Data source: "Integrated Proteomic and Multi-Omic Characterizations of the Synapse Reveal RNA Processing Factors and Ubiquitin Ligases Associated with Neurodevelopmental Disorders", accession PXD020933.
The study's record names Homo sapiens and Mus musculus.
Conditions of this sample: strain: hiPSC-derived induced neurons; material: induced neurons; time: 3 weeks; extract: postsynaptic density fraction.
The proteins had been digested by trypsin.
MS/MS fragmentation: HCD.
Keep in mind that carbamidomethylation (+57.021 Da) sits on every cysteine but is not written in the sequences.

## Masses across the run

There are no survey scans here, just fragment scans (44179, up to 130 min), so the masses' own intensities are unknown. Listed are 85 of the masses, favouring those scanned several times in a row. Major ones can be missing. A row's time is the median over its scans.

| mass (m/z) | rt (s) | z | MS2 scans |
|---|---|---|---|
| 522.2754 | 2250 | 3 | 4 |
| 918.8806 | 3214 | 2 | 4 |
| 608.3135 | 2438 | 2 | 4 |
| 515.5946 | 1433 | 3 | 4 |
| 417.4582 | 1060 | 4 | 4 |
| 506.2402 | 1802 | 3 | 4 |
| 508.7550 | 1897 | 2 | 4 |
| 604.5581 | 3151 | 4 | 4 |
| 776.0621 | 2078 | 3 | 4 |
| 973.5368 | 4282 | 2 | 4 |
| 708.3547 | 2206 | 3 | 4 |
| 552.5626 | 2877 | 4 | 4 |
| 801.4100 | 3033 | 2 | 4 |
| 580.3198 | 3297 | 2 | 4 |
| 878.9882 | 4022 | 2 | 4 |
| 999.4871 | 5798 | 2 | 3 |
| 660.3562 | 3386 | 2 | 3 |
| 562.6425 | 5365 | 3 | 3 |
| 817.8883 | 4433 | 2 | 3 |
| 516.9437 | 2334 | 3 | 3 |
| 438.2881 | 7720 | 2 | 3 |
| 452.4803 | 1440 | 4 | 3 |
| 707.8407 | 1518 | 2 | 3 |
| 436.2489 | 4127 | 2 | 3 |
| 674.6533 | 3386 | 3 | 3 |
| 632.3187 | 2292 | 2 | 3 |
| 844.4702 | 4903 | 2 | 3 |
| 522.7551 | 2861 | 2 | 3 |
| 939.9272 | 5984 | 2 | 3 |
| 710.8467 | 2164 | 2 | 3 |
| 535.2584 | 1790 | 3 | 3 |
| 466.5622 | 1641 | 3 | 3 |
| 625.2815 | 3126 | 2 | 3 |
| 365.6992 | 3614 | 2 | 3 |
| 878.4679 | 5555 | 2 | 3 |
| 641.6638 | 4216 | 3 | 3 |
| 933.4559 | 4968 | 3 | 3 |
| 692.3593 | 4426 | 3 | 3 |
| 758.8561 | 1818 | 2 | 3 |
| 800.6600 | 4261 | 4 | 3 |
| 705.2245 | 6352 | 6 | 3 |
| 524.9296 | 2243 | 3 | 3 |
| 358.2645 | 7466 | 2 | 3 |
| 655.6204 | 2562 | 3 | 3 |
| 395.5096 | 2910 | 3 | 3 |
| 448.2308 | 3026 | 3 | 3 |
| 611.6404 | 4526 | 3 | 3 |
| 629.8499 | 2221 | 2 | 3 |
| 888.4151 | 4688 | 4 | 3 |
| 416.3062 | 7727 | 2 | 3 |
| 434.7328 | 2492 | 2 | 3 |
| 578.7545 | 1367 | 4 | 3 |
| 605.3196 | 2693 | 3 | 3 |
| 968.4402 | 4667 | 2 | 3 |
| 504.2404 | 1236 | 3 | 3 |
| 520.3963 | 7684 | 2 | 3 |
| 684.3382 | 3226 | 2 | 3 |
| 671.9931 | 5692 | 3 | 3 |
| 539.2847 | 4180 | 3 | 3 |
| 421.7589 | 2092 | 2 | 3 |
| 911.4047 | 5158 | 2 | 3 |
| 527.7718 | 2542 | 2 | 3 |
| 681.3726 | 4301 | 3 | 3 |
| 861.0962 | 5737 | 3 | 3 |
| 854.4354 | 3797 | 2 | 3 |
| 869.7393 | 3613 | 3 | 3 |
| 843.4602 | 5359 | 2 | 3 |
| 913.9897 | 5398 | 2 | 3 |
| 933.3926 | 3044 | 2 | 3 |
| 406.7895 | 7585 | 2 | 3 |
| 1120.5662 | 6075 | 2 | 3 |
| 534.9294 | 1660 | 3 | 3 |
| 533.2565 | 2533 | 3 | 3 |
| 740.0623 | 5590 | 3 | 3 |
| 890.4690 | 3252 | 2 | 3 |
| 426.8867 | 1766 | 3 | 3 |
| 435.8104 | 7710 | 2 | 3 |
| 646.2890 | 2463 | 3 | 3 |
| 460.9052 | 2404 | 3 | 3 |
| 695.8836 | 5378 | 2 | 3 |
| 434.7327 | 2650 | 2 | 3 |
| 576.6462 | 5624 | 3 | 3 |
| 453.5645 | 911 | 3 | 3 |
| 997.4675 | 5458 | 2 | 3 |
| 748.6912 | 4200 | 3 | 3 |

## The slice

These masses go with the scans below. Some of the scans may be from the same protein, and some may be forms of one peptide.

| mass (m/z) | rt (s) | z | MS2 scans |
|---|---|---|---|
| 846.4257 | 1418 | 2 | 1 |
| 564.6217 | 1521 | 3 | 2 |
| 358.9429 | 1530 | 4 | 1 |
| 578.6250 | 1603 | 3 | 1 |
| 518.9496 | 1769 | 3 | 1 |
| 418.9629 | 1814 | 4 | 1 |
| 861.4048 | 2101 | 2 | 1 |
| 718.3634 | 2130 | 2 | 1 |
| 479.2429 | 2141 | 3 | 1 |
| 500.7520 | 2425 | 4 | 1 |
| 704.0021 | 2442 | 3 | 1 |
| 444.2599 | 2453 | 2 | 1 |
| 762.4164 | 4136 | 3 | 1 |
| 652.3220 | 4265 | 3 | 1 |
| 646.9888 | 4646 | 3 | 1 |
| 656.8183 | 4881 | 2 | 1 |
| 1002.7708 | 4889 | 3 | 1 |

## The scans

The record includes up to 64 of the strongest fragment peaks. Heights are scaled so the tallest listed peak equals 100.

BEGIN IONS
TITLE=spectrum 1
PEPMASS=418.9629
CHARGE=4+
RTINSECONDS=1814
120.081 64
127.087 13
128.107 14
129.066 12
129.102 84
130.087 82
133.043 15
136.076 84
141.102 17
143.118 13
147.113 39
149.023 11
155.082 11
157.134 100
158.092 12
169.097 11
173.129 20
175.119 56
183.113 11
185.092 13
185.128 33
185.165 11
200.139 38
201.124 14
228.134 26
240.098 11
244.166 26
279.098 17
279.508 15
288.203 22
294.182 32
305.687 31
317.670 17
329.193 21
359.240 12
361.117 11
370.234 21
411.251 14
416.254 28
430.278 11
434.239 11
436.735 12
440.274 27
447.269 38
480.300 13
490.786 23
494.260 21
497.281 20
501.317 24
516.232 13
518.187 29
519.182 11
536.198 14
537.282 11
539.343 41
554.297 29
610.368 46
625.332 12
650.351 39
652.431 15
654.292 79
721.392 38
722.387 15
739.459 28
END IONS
Peaks accounted for: y1 (175.119), y2 (288.203), y5 (610.368), y5^2 (305.687), y1-NH3 (158.092), b2-NH3 (240.098), immonium C(cam) (133.043)
First choice: QQDLSHCPPPPQLR
Certainty: fairly confident
From: Transcription factor SPT20 homolog (SUPT20H, Q8NEM7)

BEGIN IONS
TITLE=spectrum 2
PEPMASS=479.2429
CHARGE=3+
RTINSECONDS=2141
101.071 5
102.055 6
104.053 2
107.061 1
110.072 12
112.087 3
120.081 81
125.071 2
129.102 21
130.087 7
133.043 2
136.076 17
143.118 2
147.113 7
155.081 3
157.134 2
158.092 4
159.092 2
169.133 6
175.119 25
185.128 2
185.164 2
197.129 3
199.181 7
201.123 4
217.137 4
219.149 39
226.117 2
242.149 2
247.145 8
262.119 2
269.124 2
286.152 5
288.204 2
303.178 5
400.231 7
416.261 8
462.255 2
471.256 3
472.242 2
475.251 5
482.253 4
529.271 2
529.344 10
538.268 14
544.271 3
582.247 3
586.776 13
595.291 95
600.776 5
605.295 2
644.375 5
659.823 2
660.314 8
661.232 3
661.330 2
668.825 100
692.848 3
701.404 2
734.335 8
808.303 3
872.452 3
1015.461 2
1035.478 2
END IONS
Peaks accounted for: y1 (175.119), y2 (303.178), y3 (416.261), y4 (529.344), y5 (644.375), y8^2 (538.268), y9^2 (595.291), y10^2 (668.825), b2 (247.145), y1-NH3 (158.092), y2-NH3 (286.152), y7-NH3^2 (472.242), y8-H2O^2 (529.271), y9-NH3^2 (586.776), y10-H2O^2 (659.823), y10-NH3^2 (660.314), a2 (219.149), int(IQ) (242.149), int(FN) (262.119), immonium Q (101.071), immonium R-NH3 (112.087), immonium F (120.081), immonium C(cam) (133.043)
First choice: VFNDCRDIIQR
Certainty: confident
From: Guanine nucleotide-binding protein G(s) subunit alpha isoforms short (GNAS, P63092) (or a close relative)

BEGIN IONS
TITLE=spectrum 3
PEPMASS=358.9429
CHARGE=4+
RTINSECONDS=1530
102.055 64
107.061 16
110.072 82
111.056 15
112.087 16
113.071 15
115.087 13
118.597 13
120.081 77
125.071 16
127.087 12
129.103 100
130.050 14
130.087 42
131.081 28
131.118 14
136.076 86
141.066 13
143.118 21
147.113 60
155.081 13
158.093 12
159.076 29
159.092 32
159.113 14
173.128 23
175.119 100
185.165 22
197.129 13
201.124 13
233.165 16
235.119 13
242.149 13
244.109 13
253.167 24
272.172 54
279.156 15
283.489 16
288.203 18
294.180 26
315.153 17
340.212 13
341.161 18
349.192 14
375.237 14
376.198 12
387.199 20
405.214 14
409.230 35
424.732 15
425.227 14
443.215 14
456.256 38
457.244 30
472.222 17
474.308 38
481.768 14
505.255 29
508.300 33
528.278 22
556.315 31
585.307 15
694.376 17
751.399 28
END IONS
Peaks accounted for: y1 (175.119), y2 (272.172), y3 (409.230), y4 (508.300), y5 (694.376), y6 (751.399), y6^2 (376.198), y7^2 (424.732), y7^3 (283.489), b4 (456.256), b5 (585.307), y1-NH3 (158.093), b2-NH3 (253.167), b2-NH3^2 (127.087), int(PGW) (341.161), immonium E (102.055), immonium H (110.072), immonium R-NH3 (112.087), immonium W (159.092)
First choice: LREGEPGWVHPR
Certainty: confident
From: Galactosylgalactosylxylosylprotein 3-beta-glucuronosyltransferase 3 (B3GAT3, O94766)

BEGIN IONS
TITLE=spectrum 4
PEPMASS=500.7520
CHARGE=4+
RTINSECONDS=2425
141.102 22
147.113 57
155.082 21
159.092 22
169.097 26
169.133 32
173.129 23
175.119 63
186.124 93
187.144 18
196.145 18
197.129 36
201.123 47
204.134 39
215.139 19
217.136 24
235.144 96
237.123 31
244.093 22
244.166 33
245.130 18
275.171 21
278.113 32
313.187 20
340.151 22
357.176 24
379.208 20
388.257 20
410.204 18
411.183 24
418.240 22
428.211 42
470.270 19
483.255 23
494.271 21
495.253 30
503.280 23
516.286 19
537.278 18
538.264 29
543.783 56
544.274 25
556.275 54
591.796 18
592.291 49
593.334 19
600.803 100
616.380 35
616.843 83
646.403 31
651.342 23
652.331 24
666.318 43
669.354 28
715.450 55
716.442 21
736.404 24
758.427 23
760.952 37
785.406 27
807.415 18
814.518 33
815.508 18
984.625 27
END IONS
Peaks accounted for: y1 (147.113), y2 (204.134), y3 (275.171), y4 (388.257), y5 (503.280), y11^2 (543.783), y12^2 (600.803), y13^2 (666.318), b2 (244.093), b3 (357.176), b4 (428.211), b5 (556.275), b6 (669.354), y2-H2O (186.124), y12-H2O^2 (591.796), y12-NH3^2 (592.291), b3-NH3 (340.151), b4-H2O (410.204), b4-NH3 (411.183), b5-H2O (538.264), b6-H2O (651.342), b6-NH3 (652.331), int(LAQ) (313.187), int(HKDL) (494.271)
First choice: QDLAQLMNSSGSHKDLAGK
Certainty: confident
From: COP9 signalosome complex subunit 4 (COPS4, Q9BT78)

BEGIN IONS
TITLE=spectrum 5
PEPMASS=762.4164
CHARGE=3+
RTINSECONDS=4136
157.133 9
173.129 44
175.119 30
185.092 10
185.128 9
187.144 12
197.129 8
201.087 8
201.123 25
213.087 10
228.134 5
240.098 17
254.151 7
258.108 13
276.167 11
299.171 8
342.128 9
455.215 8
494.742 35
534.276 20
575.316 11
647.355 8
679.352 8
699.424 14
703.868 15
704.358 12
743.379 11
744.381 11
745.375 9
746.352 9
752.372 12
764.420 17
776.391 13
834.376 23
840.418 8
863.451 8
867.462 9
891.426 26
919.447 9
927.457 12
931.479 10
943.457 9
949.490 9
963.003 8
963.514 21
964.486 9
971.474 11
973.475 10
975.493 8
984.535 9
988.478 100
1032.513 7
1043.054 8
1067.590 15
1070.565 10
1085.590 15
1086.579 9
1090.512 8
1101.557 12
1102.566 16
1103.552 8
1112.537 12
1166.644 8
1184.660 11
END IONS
Peaks accounted for: y4 (534.276), y5 (647.355), y6 (776.391), y7 (891.426), y8 (988.478), y8^2 (494.742), y9 (1101.557), y18^2 (1043.054), b2 (201.123), b7 (743.379), b9 (984.535), b10 (1085.590), b11 (1184.660), b10-H2O (1067.590), b11-H2O (1166.644), b16-H2O^2 (867.462), a2 (173.129), int(PD-CO) (185.092), int(PD) (213.087), int(LN) (228.134), int(PDE) (342.128), int(LPDE) (455.215), y9 iso1 (1102.566)
First choice: SLSLNNNKLTVLPDEICNLK
Certainty: tentative
Other candidates: SLSLNNNKLTVLPDELCNLK - tentative
I/L variants: identical fragment masses.
From: Leucine-rich repeat-containing protein 57 (LRRC57, Q8N9N7)

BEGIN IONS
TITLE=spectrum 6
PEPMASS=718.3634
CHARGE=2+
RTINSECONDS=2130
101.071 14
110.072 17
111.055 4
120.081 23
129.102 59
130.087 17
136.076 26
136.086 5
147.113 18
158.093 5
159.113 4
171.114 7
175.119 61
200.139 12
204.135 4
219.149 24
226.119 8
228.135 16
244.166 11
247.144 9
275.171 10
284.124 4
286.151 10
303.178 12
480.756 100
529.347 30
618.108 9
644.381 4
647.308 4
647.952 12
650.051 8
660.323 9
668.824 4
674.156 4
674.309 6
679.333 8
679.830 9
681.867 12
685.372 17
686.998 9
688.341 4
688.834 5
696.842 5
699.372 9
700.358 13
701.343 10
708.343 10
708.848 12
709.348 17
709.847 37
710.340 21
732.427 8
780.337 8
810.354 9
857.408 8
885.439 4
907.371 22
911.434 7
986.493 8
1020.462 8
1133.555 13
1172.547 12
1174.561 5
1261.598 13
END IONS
The same neutral mass as scan 2, in a different charge state and at about the same time. The peaks in common include that scan's b2, y1, y2, y4, y5 and y10^2.
Peaks accounted for: y1 (175.119), y2 (303.178), y4 (529.347), y5 (644.381), y7^2 (480.756), y10^2 (668.824), b2 (247.144), b7 (907.371), b8 (1020.462), b9 (1133.555), b10 (1261.598), y1-NH3 (158.093), y2-NH3 (286.151), y9-NH3 (1172.547), y10-NH3^2 (660.323), a2 (219.149), prec-H2O^2 (709.348), prec-NH3^2 (709.847), immonium Q (101.071), immonium F (120.081)
First choice: VFNDCRDIIQR
Certainty: confident
From: Guanine nucleotide-binding protein G(s) subunit alpha isoforms short (GNAS, P63092) (or a close relative)

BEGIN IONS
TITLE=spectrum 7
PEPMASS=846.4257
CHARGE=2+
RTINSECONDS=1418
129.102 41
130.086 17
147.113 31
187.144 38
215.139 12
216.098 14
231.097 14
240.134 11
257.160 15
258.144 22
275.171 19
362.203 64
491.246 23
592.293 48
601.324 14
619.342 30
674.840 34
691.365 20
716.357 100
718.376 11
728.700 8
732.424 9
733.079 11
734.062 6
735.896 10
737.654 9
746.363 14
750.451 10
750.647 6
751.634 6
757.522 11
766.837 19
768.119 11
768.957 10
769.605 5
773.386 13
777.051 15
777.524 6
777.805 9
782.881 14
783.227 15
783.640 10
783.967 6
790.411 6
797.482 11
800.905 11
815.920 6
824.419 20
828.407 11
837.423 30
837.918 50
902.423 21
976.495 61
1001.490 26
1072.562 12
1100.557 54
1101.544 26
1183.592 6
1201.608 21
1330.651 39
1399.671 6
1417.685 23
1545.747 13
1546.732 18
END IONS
Peaks accounted for: y1 (147.113), y2 (275.171), y3 (362.203), y4 (491.246), y5 (592.293), y6 (691.365), y9 (976.495), y12^2 (674.840), b2 (215.139), b6 (716.357), b7 (773.386), b8 (902.423), b9 (1001.490), b10 (1100.557), b11 (1201.608), b12 (1330.651), b13 (1417.685), b14 (1545.747), y1-H2O (129.102), y1-NH3 (130.086), y2-H2O (257.160), y2-NH3 (258.144), b11-H2O (1183.592), b13-H2O (1399.671), a2 (187.144), a10 (1072.562), prec-H2O^2 (837.423), prec-NH3^2 (837.918), int(SQ) (216.098), int(ET) (231.097)
First choice: TIETRDGEVVTESQK
Certainty: confident
From: Peripherin (Prph, A0A2R8W6R6, Mus musculus)

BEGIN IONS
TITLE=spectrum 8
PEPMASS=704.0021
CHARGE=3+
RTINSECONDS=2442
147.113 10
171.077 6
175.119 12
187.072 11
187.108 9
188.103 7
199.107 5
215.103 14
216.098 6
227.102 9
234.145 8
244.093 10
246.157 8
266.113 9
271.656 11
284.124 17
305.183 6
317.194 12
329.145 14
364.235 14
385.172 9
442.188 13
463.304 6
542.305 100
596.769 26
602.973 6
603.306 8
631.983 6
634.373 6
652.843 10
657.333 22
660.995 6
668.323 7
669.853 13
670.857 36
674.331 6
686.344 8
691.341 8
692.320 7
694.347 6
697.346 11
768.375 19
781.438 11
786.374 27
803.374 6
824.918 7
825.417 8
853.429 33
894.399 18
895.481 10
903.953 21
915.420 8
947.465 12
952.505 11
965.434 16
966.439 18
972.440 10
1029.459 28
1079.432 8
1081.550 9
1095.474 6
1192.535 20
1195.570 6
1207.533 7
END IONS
Peaks accounted for: y1 (175.119), y2 (246.157), y3 (317.194), y5 (542.305), y5^2 (271.656), y6 (657.333), y7 (786.374), y8 (915.420), y9 (972.440), y10 (1029.459), b3 (364.235), b4 (463.304), b6 (634.373), b7 (781.438), b8 (895.481), b9 (952.505), b10 (1081.550), int(GE) (187.072), int(GEG) (244.093)
First choice: ILHVNGFNGEGGEEDPQAAR
Certainty: confident
From: Guanine nucleotide-binding protein G(s) subunit alpha isoforms short (GNAS, P63092)

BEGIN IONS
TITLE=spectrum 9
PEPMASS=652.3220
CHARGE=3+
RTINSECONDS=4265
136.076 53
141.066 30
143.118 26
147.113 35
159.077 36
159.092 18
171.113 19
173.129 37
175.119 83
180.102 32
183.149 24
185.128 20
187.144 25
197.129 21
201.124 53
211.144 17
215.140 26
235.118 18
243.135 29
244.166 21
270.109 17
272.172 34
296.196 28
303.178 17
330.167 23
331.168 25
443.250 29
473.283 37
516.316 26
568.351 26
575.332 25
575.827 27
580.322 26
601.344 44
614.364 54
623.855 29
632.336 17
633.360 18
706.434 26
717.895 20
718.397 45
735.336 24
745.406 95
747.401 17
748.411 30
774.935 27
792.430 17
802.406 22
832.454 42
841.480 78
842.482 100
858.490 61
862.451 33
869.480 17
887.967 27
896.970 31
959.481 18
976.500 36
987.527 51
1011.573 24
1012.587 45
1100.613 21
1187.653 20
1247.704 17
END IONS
Peaks accounted for: y1 (175.119), y2 (303.178), y4 (473.283), y5 (601.344), y6 (748.411), y7 (862.451), y8 (976.500), b2-CH4SO (197.129)
First choice: LM(+15.99)NDFSAALNNFQAVQR
Certainty: fairly confident
From: Syntaxin-12 (STX12, Q86Y82)

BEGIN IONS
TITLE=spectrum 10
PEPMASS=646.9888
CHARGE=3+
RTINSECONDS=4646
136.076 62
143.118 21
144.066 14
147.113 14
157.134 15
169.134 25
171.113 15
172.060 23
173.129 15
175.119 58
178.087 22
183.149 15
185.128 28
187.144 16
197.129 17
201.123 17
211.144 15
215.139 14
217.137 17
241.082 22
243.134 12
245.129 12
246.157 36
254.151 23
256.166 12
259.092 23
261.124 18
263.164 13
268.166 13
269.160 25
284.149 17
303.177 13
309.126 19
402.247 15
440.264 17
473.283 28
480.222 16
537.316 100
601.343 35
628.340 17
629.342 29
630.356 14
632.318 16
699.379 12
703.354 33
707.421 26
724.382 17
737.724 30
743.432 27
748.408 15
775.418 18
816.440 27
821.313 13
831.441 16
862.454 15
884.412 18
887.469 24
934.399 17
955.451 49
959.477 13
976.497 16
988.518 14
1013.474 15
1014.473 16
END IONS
Compared with scan 9, this peptide measures about 16.00 Da lighter. Recurring here: that scan's y1, y2, y4, y5, y6, y7 and y8.
Peaks accounted for: y1 (175.119), y2 (303.177), y3 (402.247), y4 (473.283), y5 (601.343), y6 (748.408), y7 (862.454), y8 (976.497), b2 (245.129), y8-NH3 (959.477), y13-H2O^2 (724.382), a2 (217.137)
First choice: LMNDFSAALNNFQAVQR
Certainty: confident
From: Syntaxin-12 (STX12, Q86Y82)

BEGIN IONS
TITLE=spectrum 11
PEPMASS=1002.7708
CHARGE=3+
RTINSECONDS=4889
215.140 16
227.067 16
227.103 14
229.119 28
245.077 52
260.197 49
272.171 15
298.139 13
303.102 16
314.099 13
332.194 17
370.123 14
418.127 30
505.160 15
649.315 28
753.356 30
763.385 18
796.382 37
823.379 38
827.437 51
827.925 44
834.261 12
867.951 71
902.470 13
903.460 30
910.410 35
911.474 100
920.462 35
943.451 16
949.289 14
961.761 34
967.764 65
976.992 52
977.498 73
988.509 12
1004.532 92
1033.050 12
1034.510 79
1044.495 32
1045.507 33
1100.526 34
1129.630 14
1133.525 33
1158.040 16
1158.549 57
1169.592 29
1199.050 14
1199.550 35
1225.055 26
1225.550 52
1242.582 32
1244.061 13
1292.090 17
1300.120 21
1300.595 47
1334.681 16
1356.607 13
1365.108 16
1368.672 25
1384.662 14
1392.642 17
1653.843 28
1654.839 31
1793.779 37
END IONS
Peaks accounted for: none made
First choice: unassigned

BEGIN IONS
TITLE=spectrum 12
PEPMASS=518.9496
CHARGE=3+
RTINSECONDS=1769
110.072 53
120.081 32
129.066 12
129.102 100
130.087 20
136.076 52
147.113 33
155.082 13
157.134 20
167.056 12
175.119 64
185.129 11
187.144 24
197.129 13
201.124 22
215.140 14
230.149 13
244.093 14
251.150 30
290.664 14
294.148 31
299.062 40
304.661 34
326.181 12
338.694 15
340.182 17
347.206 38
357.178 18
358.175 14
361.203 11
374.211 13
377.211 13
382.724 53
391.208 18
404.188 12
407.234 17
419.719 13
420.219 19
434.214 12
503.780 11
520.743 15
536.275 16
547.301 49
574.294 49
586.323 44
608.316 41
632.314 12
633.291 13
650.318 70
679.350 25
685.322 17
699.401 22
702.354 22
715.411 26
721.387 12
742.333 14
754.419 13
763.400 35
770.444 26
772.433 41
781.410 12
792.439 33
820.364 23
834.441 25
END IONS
Peaks accounted for: y1 (147.113), y2 (294.148), y3 (407.234), y4 (536.275), y5 (650.318), y6 (763.400), y7 (834.441), b2 (251.150), b5 (608.316), b5^2 (304.661), b6^2 (361.203), b7 (792.439), y1-H2O (129.102), y1-NH3 (130.087), y2-CH4SO (230.149), y5-CH4SO (586.323), y5-NH3 (633.291), y6-CH4SO (699.401), y7-CH4SO (770.444), int(INE) (357.178), int(KND) (358.175), immonium H (110.072)
First choice: LHKNDIAINELM(+15.99)K
Certainty: confident
From: 26S proteasome non-ATPase regulatory subunit 7 (PSMD7, P51665)
Further peaks fit a co-eluting peptide: RYNIPHGPVVGSTR/3 at m/z 518.28, with y1 (175.119), y4 (420.219), b3 (434.214), b4 (547.301), y7 (715.411), y8 (772.433), b6 (781.410)

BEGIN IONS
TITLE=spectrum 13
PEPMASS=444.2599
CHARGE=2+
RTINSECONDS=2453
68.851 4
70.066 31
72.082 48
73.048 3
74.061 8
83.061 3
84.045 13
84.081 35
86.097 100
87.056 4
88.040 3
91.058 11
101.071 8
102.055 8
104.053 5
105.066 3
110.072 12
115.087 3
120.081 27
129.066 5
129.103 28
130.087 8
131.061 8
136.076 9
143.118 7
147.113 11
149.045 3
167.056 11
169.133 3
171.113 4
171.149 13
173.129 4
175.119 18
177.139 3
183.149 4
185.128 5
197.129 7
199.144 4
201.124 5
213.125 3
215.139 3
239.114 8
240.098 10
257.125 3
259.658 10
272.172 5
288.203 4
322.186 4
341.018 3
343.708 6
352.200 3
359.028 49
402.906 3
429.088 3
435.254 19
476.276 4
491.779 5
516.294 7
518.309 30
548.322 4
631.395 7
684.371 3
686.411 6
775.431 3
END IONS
Peaks accounted for: y1 (175.119), y2 (322.186), y4 (518.309), y4^2 (259.658), y5 (631.395), b2 (257.125), b2-H2O (239.114), b2-NH3 (240.098), b3-H2O (352.200), b5-H2O (548.322), a1 (101.071), prec-H2O^2 (435.254), int(PV-CO) (169.133), int(PV) (197.129), immonium P (70.066), immonium V (72.082), immonium Q-NH3 (84.045), immonium L/I (86.097), immonium F (120.081)
First choice: QQIPVFR
Certainty: fairly confident
From: Omega-amidase NIT2 (NIT2, Q9NQR4)

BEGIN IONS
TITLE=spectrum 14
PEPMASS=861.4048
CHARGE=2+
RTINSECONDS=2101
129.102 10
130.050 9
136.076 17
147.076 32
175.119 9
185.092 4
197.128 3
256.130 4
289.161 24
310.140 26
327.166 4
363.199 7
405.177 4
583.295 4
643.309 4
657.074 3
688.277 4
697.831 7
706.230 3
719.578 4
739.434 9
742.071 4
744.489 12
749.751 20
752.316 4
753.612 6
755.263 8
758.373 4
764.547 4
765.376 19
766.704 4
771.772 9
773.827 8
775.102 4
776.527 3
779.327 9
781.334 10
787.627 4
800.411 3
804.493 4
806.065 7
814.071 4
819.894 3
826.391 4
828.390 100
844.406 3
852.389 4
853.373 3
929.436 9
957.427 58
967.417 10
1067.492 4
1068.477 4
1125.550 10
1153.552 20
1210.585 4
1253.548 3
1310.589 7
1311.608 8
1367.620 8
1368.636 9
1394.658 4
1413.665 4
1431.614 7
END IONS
Peaks accounted for: y1 (147.076), y2 (310.140), y7 (765.376), b5 (643.309), b7 (828.390), b8 (957.427), b10 (1153.552), b11 (1210.585), b12 (1311.608), y1-NH3 (130.050), b13-H2O (1394.658), b13-H2O^2 (697.831), a8 (929.436), a10 (1125.550), prec-H2O^2 (852.389), int(PV) (197.128), immonium Y (136.076)
First choice: LREDENAEPVGTTYQ
Certainty: confident
From: Drebrin (DBN1, Q16643)

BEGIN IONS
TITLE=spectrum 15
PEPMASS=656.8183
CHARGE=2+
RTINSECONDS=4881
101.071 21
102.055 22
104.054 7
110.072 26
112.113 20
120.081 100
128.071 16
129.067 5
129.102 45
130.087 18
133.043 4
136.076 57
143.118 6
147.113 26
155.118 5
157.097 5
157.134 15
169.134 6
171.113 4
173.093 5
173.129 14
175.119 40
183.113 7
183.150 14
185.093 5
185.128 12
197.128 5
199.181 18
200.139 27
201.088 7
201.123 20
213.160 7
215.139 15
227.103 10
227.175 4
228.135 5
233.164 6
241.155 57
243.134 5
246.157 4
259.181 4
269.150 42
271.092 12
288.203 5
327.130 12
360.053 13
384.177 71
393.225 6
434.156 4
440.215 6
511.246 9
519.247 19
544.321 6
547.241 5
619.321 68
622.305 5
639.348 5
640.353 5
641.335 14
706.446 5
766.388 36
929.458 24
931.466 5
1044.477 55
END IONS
Peaks accounted for: y1 (175.119), y2 (246.157), y3 (393.225), y5 (619.321), y6 (766.388), y7 (929.458), y8 (1044.477), b2 (269.150), b3 (384.177), b4 (547.241), a1 (112.113), a2 (241.155), a4 (519.247), int(PE) (227.103), immonium E (102.055), immonium F (120.081), immonium Y (136.076)
First choice: (+26.02)-IEDYFPEFAR
Certainty: leaning
From: Guanine nucleotide-binding protein G(s) subunit alpha isoforms short (GNAS, P63092), if the peptide is right

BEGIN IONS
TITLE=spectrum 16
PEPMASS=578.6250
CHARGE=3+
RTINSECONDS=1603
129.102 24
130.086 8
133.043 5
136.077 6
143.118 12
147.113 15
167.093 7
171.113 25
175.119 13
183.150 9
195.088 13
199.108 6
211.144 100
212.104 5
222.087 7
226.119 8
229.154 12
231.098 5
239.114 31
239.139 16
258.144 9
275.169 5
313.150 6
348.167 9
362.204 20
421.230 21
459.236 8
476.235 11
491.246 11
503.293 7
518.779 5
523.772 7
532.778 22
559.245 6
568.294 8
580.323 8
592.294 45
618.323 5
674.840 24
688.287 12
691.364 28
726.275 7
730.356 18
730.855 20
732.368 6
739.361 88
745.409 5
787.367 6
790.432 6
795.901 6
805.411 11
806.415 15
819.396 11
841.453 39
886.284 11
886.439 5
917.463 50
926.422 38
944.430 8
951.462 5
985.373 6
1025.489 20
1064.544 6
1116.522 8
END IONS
Compared with scan 7, the neutral mass is about 42.02 Da heavier. The peaks in common include scan 7's y1, y2, y3, y4, y5, y6 and y12^2. Shifted by that mass: scan 7's b8 to 944.430.
Peaks accounted for: y1 (147.113), y2 (275.169), y3 (362.204), y4 (491.246), y5 (592.294), y6 (691.364), y7 (790.432), y12^2 (674.840), y13^2 (739.361), y14^2 (795.901), b8 (944.430), b13^2 (730.356), y1-H2O (129.102), y1-NH3 (130.086), y2-NH3 (258.144), b2-H2O (239.139), b8-H2O (926.422), b9-H2O (1025.489), a2 (229.154), b13^2 iso1 (730.855)
First choice: (+42.01)-TIETRDGEVVTESQK
Certainty: fairly confident
From: Peripherin (Prph, A0A2R8W6R6, Mus musculus)

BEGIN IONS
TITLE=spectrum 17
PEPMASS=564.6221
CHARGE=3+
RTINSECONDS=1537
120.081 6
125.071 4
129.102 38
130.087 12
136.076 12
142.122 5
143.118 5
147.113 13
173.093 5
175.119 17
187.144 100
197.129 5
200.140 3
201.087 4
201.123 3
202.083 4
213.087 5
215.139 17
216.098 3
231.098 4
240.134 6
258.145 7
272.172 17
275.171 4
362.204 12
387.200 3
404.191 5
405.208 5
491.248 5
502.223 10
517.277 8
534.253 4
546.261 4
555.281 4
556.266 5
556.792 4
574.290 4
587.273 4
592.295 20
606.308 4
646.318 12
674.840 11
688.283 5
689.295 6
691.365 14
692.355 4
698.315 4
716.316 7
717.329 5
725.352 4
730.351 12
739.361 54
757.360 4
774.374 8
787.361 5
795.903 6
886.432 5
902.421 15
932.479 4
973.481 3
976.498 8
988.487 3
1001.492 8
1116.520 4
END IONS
The same neutral mass as scan 7, at another charge, but 2 min later. The peaks in common include that scan's y1, y2, y3, y4, y5, y6, y9 and y12^2.
Peaks accounted for: y1 (147.113), y2 (275.171), y3 (362.204), y4 (491.248), y5 (592.295), y6 (691.365), y9 (976.498), y10^2 (546.261), y12^2 (674.840), y13^2 (739.361), y14^2 (795.903), b2 (215.139), b8 (902.421), b9 (1001.492), y1-H2O (129.102), y1-NH3 (130.087), y2-NH3 (258.145), y3-NH3^2 (173.093), y5-H2O (574.290), y13-H2O^2 (730.351), b2-H2O (197.129), a2 (187.144), int(VT) (201.123), int(ET-H2O) (213.087), int(SQ) (216.098), int(ET) (231.098), int(ETR) (387.200), int(ETRD) (502.223)
First choice: TIETRDGEVVTESQK
Certainty: confident
From: Peripherin (Prph, A0A2R8W6R6, Mus musculus)

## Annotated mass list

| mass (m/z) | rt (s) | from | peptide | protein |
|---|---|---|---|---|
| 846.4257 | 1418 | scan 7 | TIETRDGEVVTESQK | Prph |
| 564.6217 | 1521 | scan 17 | TIETRDGEVVTESQK | Prph |
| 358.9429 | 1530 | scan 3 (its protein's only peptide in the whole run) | LREGEPGWVHPR | B3GAT3 (rests on one peptide) |
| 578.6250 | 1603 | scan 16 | (+42.01)-TIETRDGEVVTESQK | Prph |
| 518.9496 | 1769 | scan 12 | LHKNDIAINELM(+15.99)K | PSMD7 |
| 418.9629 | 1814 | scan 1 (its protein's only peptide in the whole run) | QQDLSHCPPPPQLR | SUPT20H (rests on one peptide) |
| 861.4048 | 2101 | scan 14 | LREDENAEPVGTTYQ | DBN1 |
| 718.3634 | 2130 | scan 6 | VFNDCRDIIQR | GNAS (or a close relative) |
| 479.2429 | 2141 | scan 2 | VFNDCRDIIQR | GNAS (or a close relative) |
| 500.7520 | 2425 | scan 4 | QDLAQLMNSSGSHKDLAGK | COPS4 |
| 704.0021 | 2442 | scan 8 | ILHVNGFNGEGGEEDPQAAR | GNAS |
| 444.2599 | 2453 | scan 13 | QQIPVFR | NIT2 |
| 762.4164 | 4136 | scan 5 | SLSLNNNKLTVLPDEICNLK (I or L uncertain) | LRRC57 |
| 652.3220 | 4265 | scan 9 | LM(+15.99)NDFSAALNNFQAVQR | STX12 |
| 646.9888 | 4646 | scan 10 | LMNDFSAALNNFQAVQR | STX12 |
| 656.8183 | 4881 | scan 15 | (+26.02)-IEDYFPEFAR (uncertain) | GNAS, if the peptide is right |
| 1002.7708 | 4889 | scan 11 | not assigned | - |

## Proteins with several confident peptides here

- Scans 2, 6 and 8: 2 peptides of Guanine nucleotide-binding protein G(s) subunit alpha isoforms short (GNAS, P63092). These scans cover residues 62-81 and 375-385 of its 394 residues. 1 of the peptides could also come from a close relative. Scan 15 may belong here too.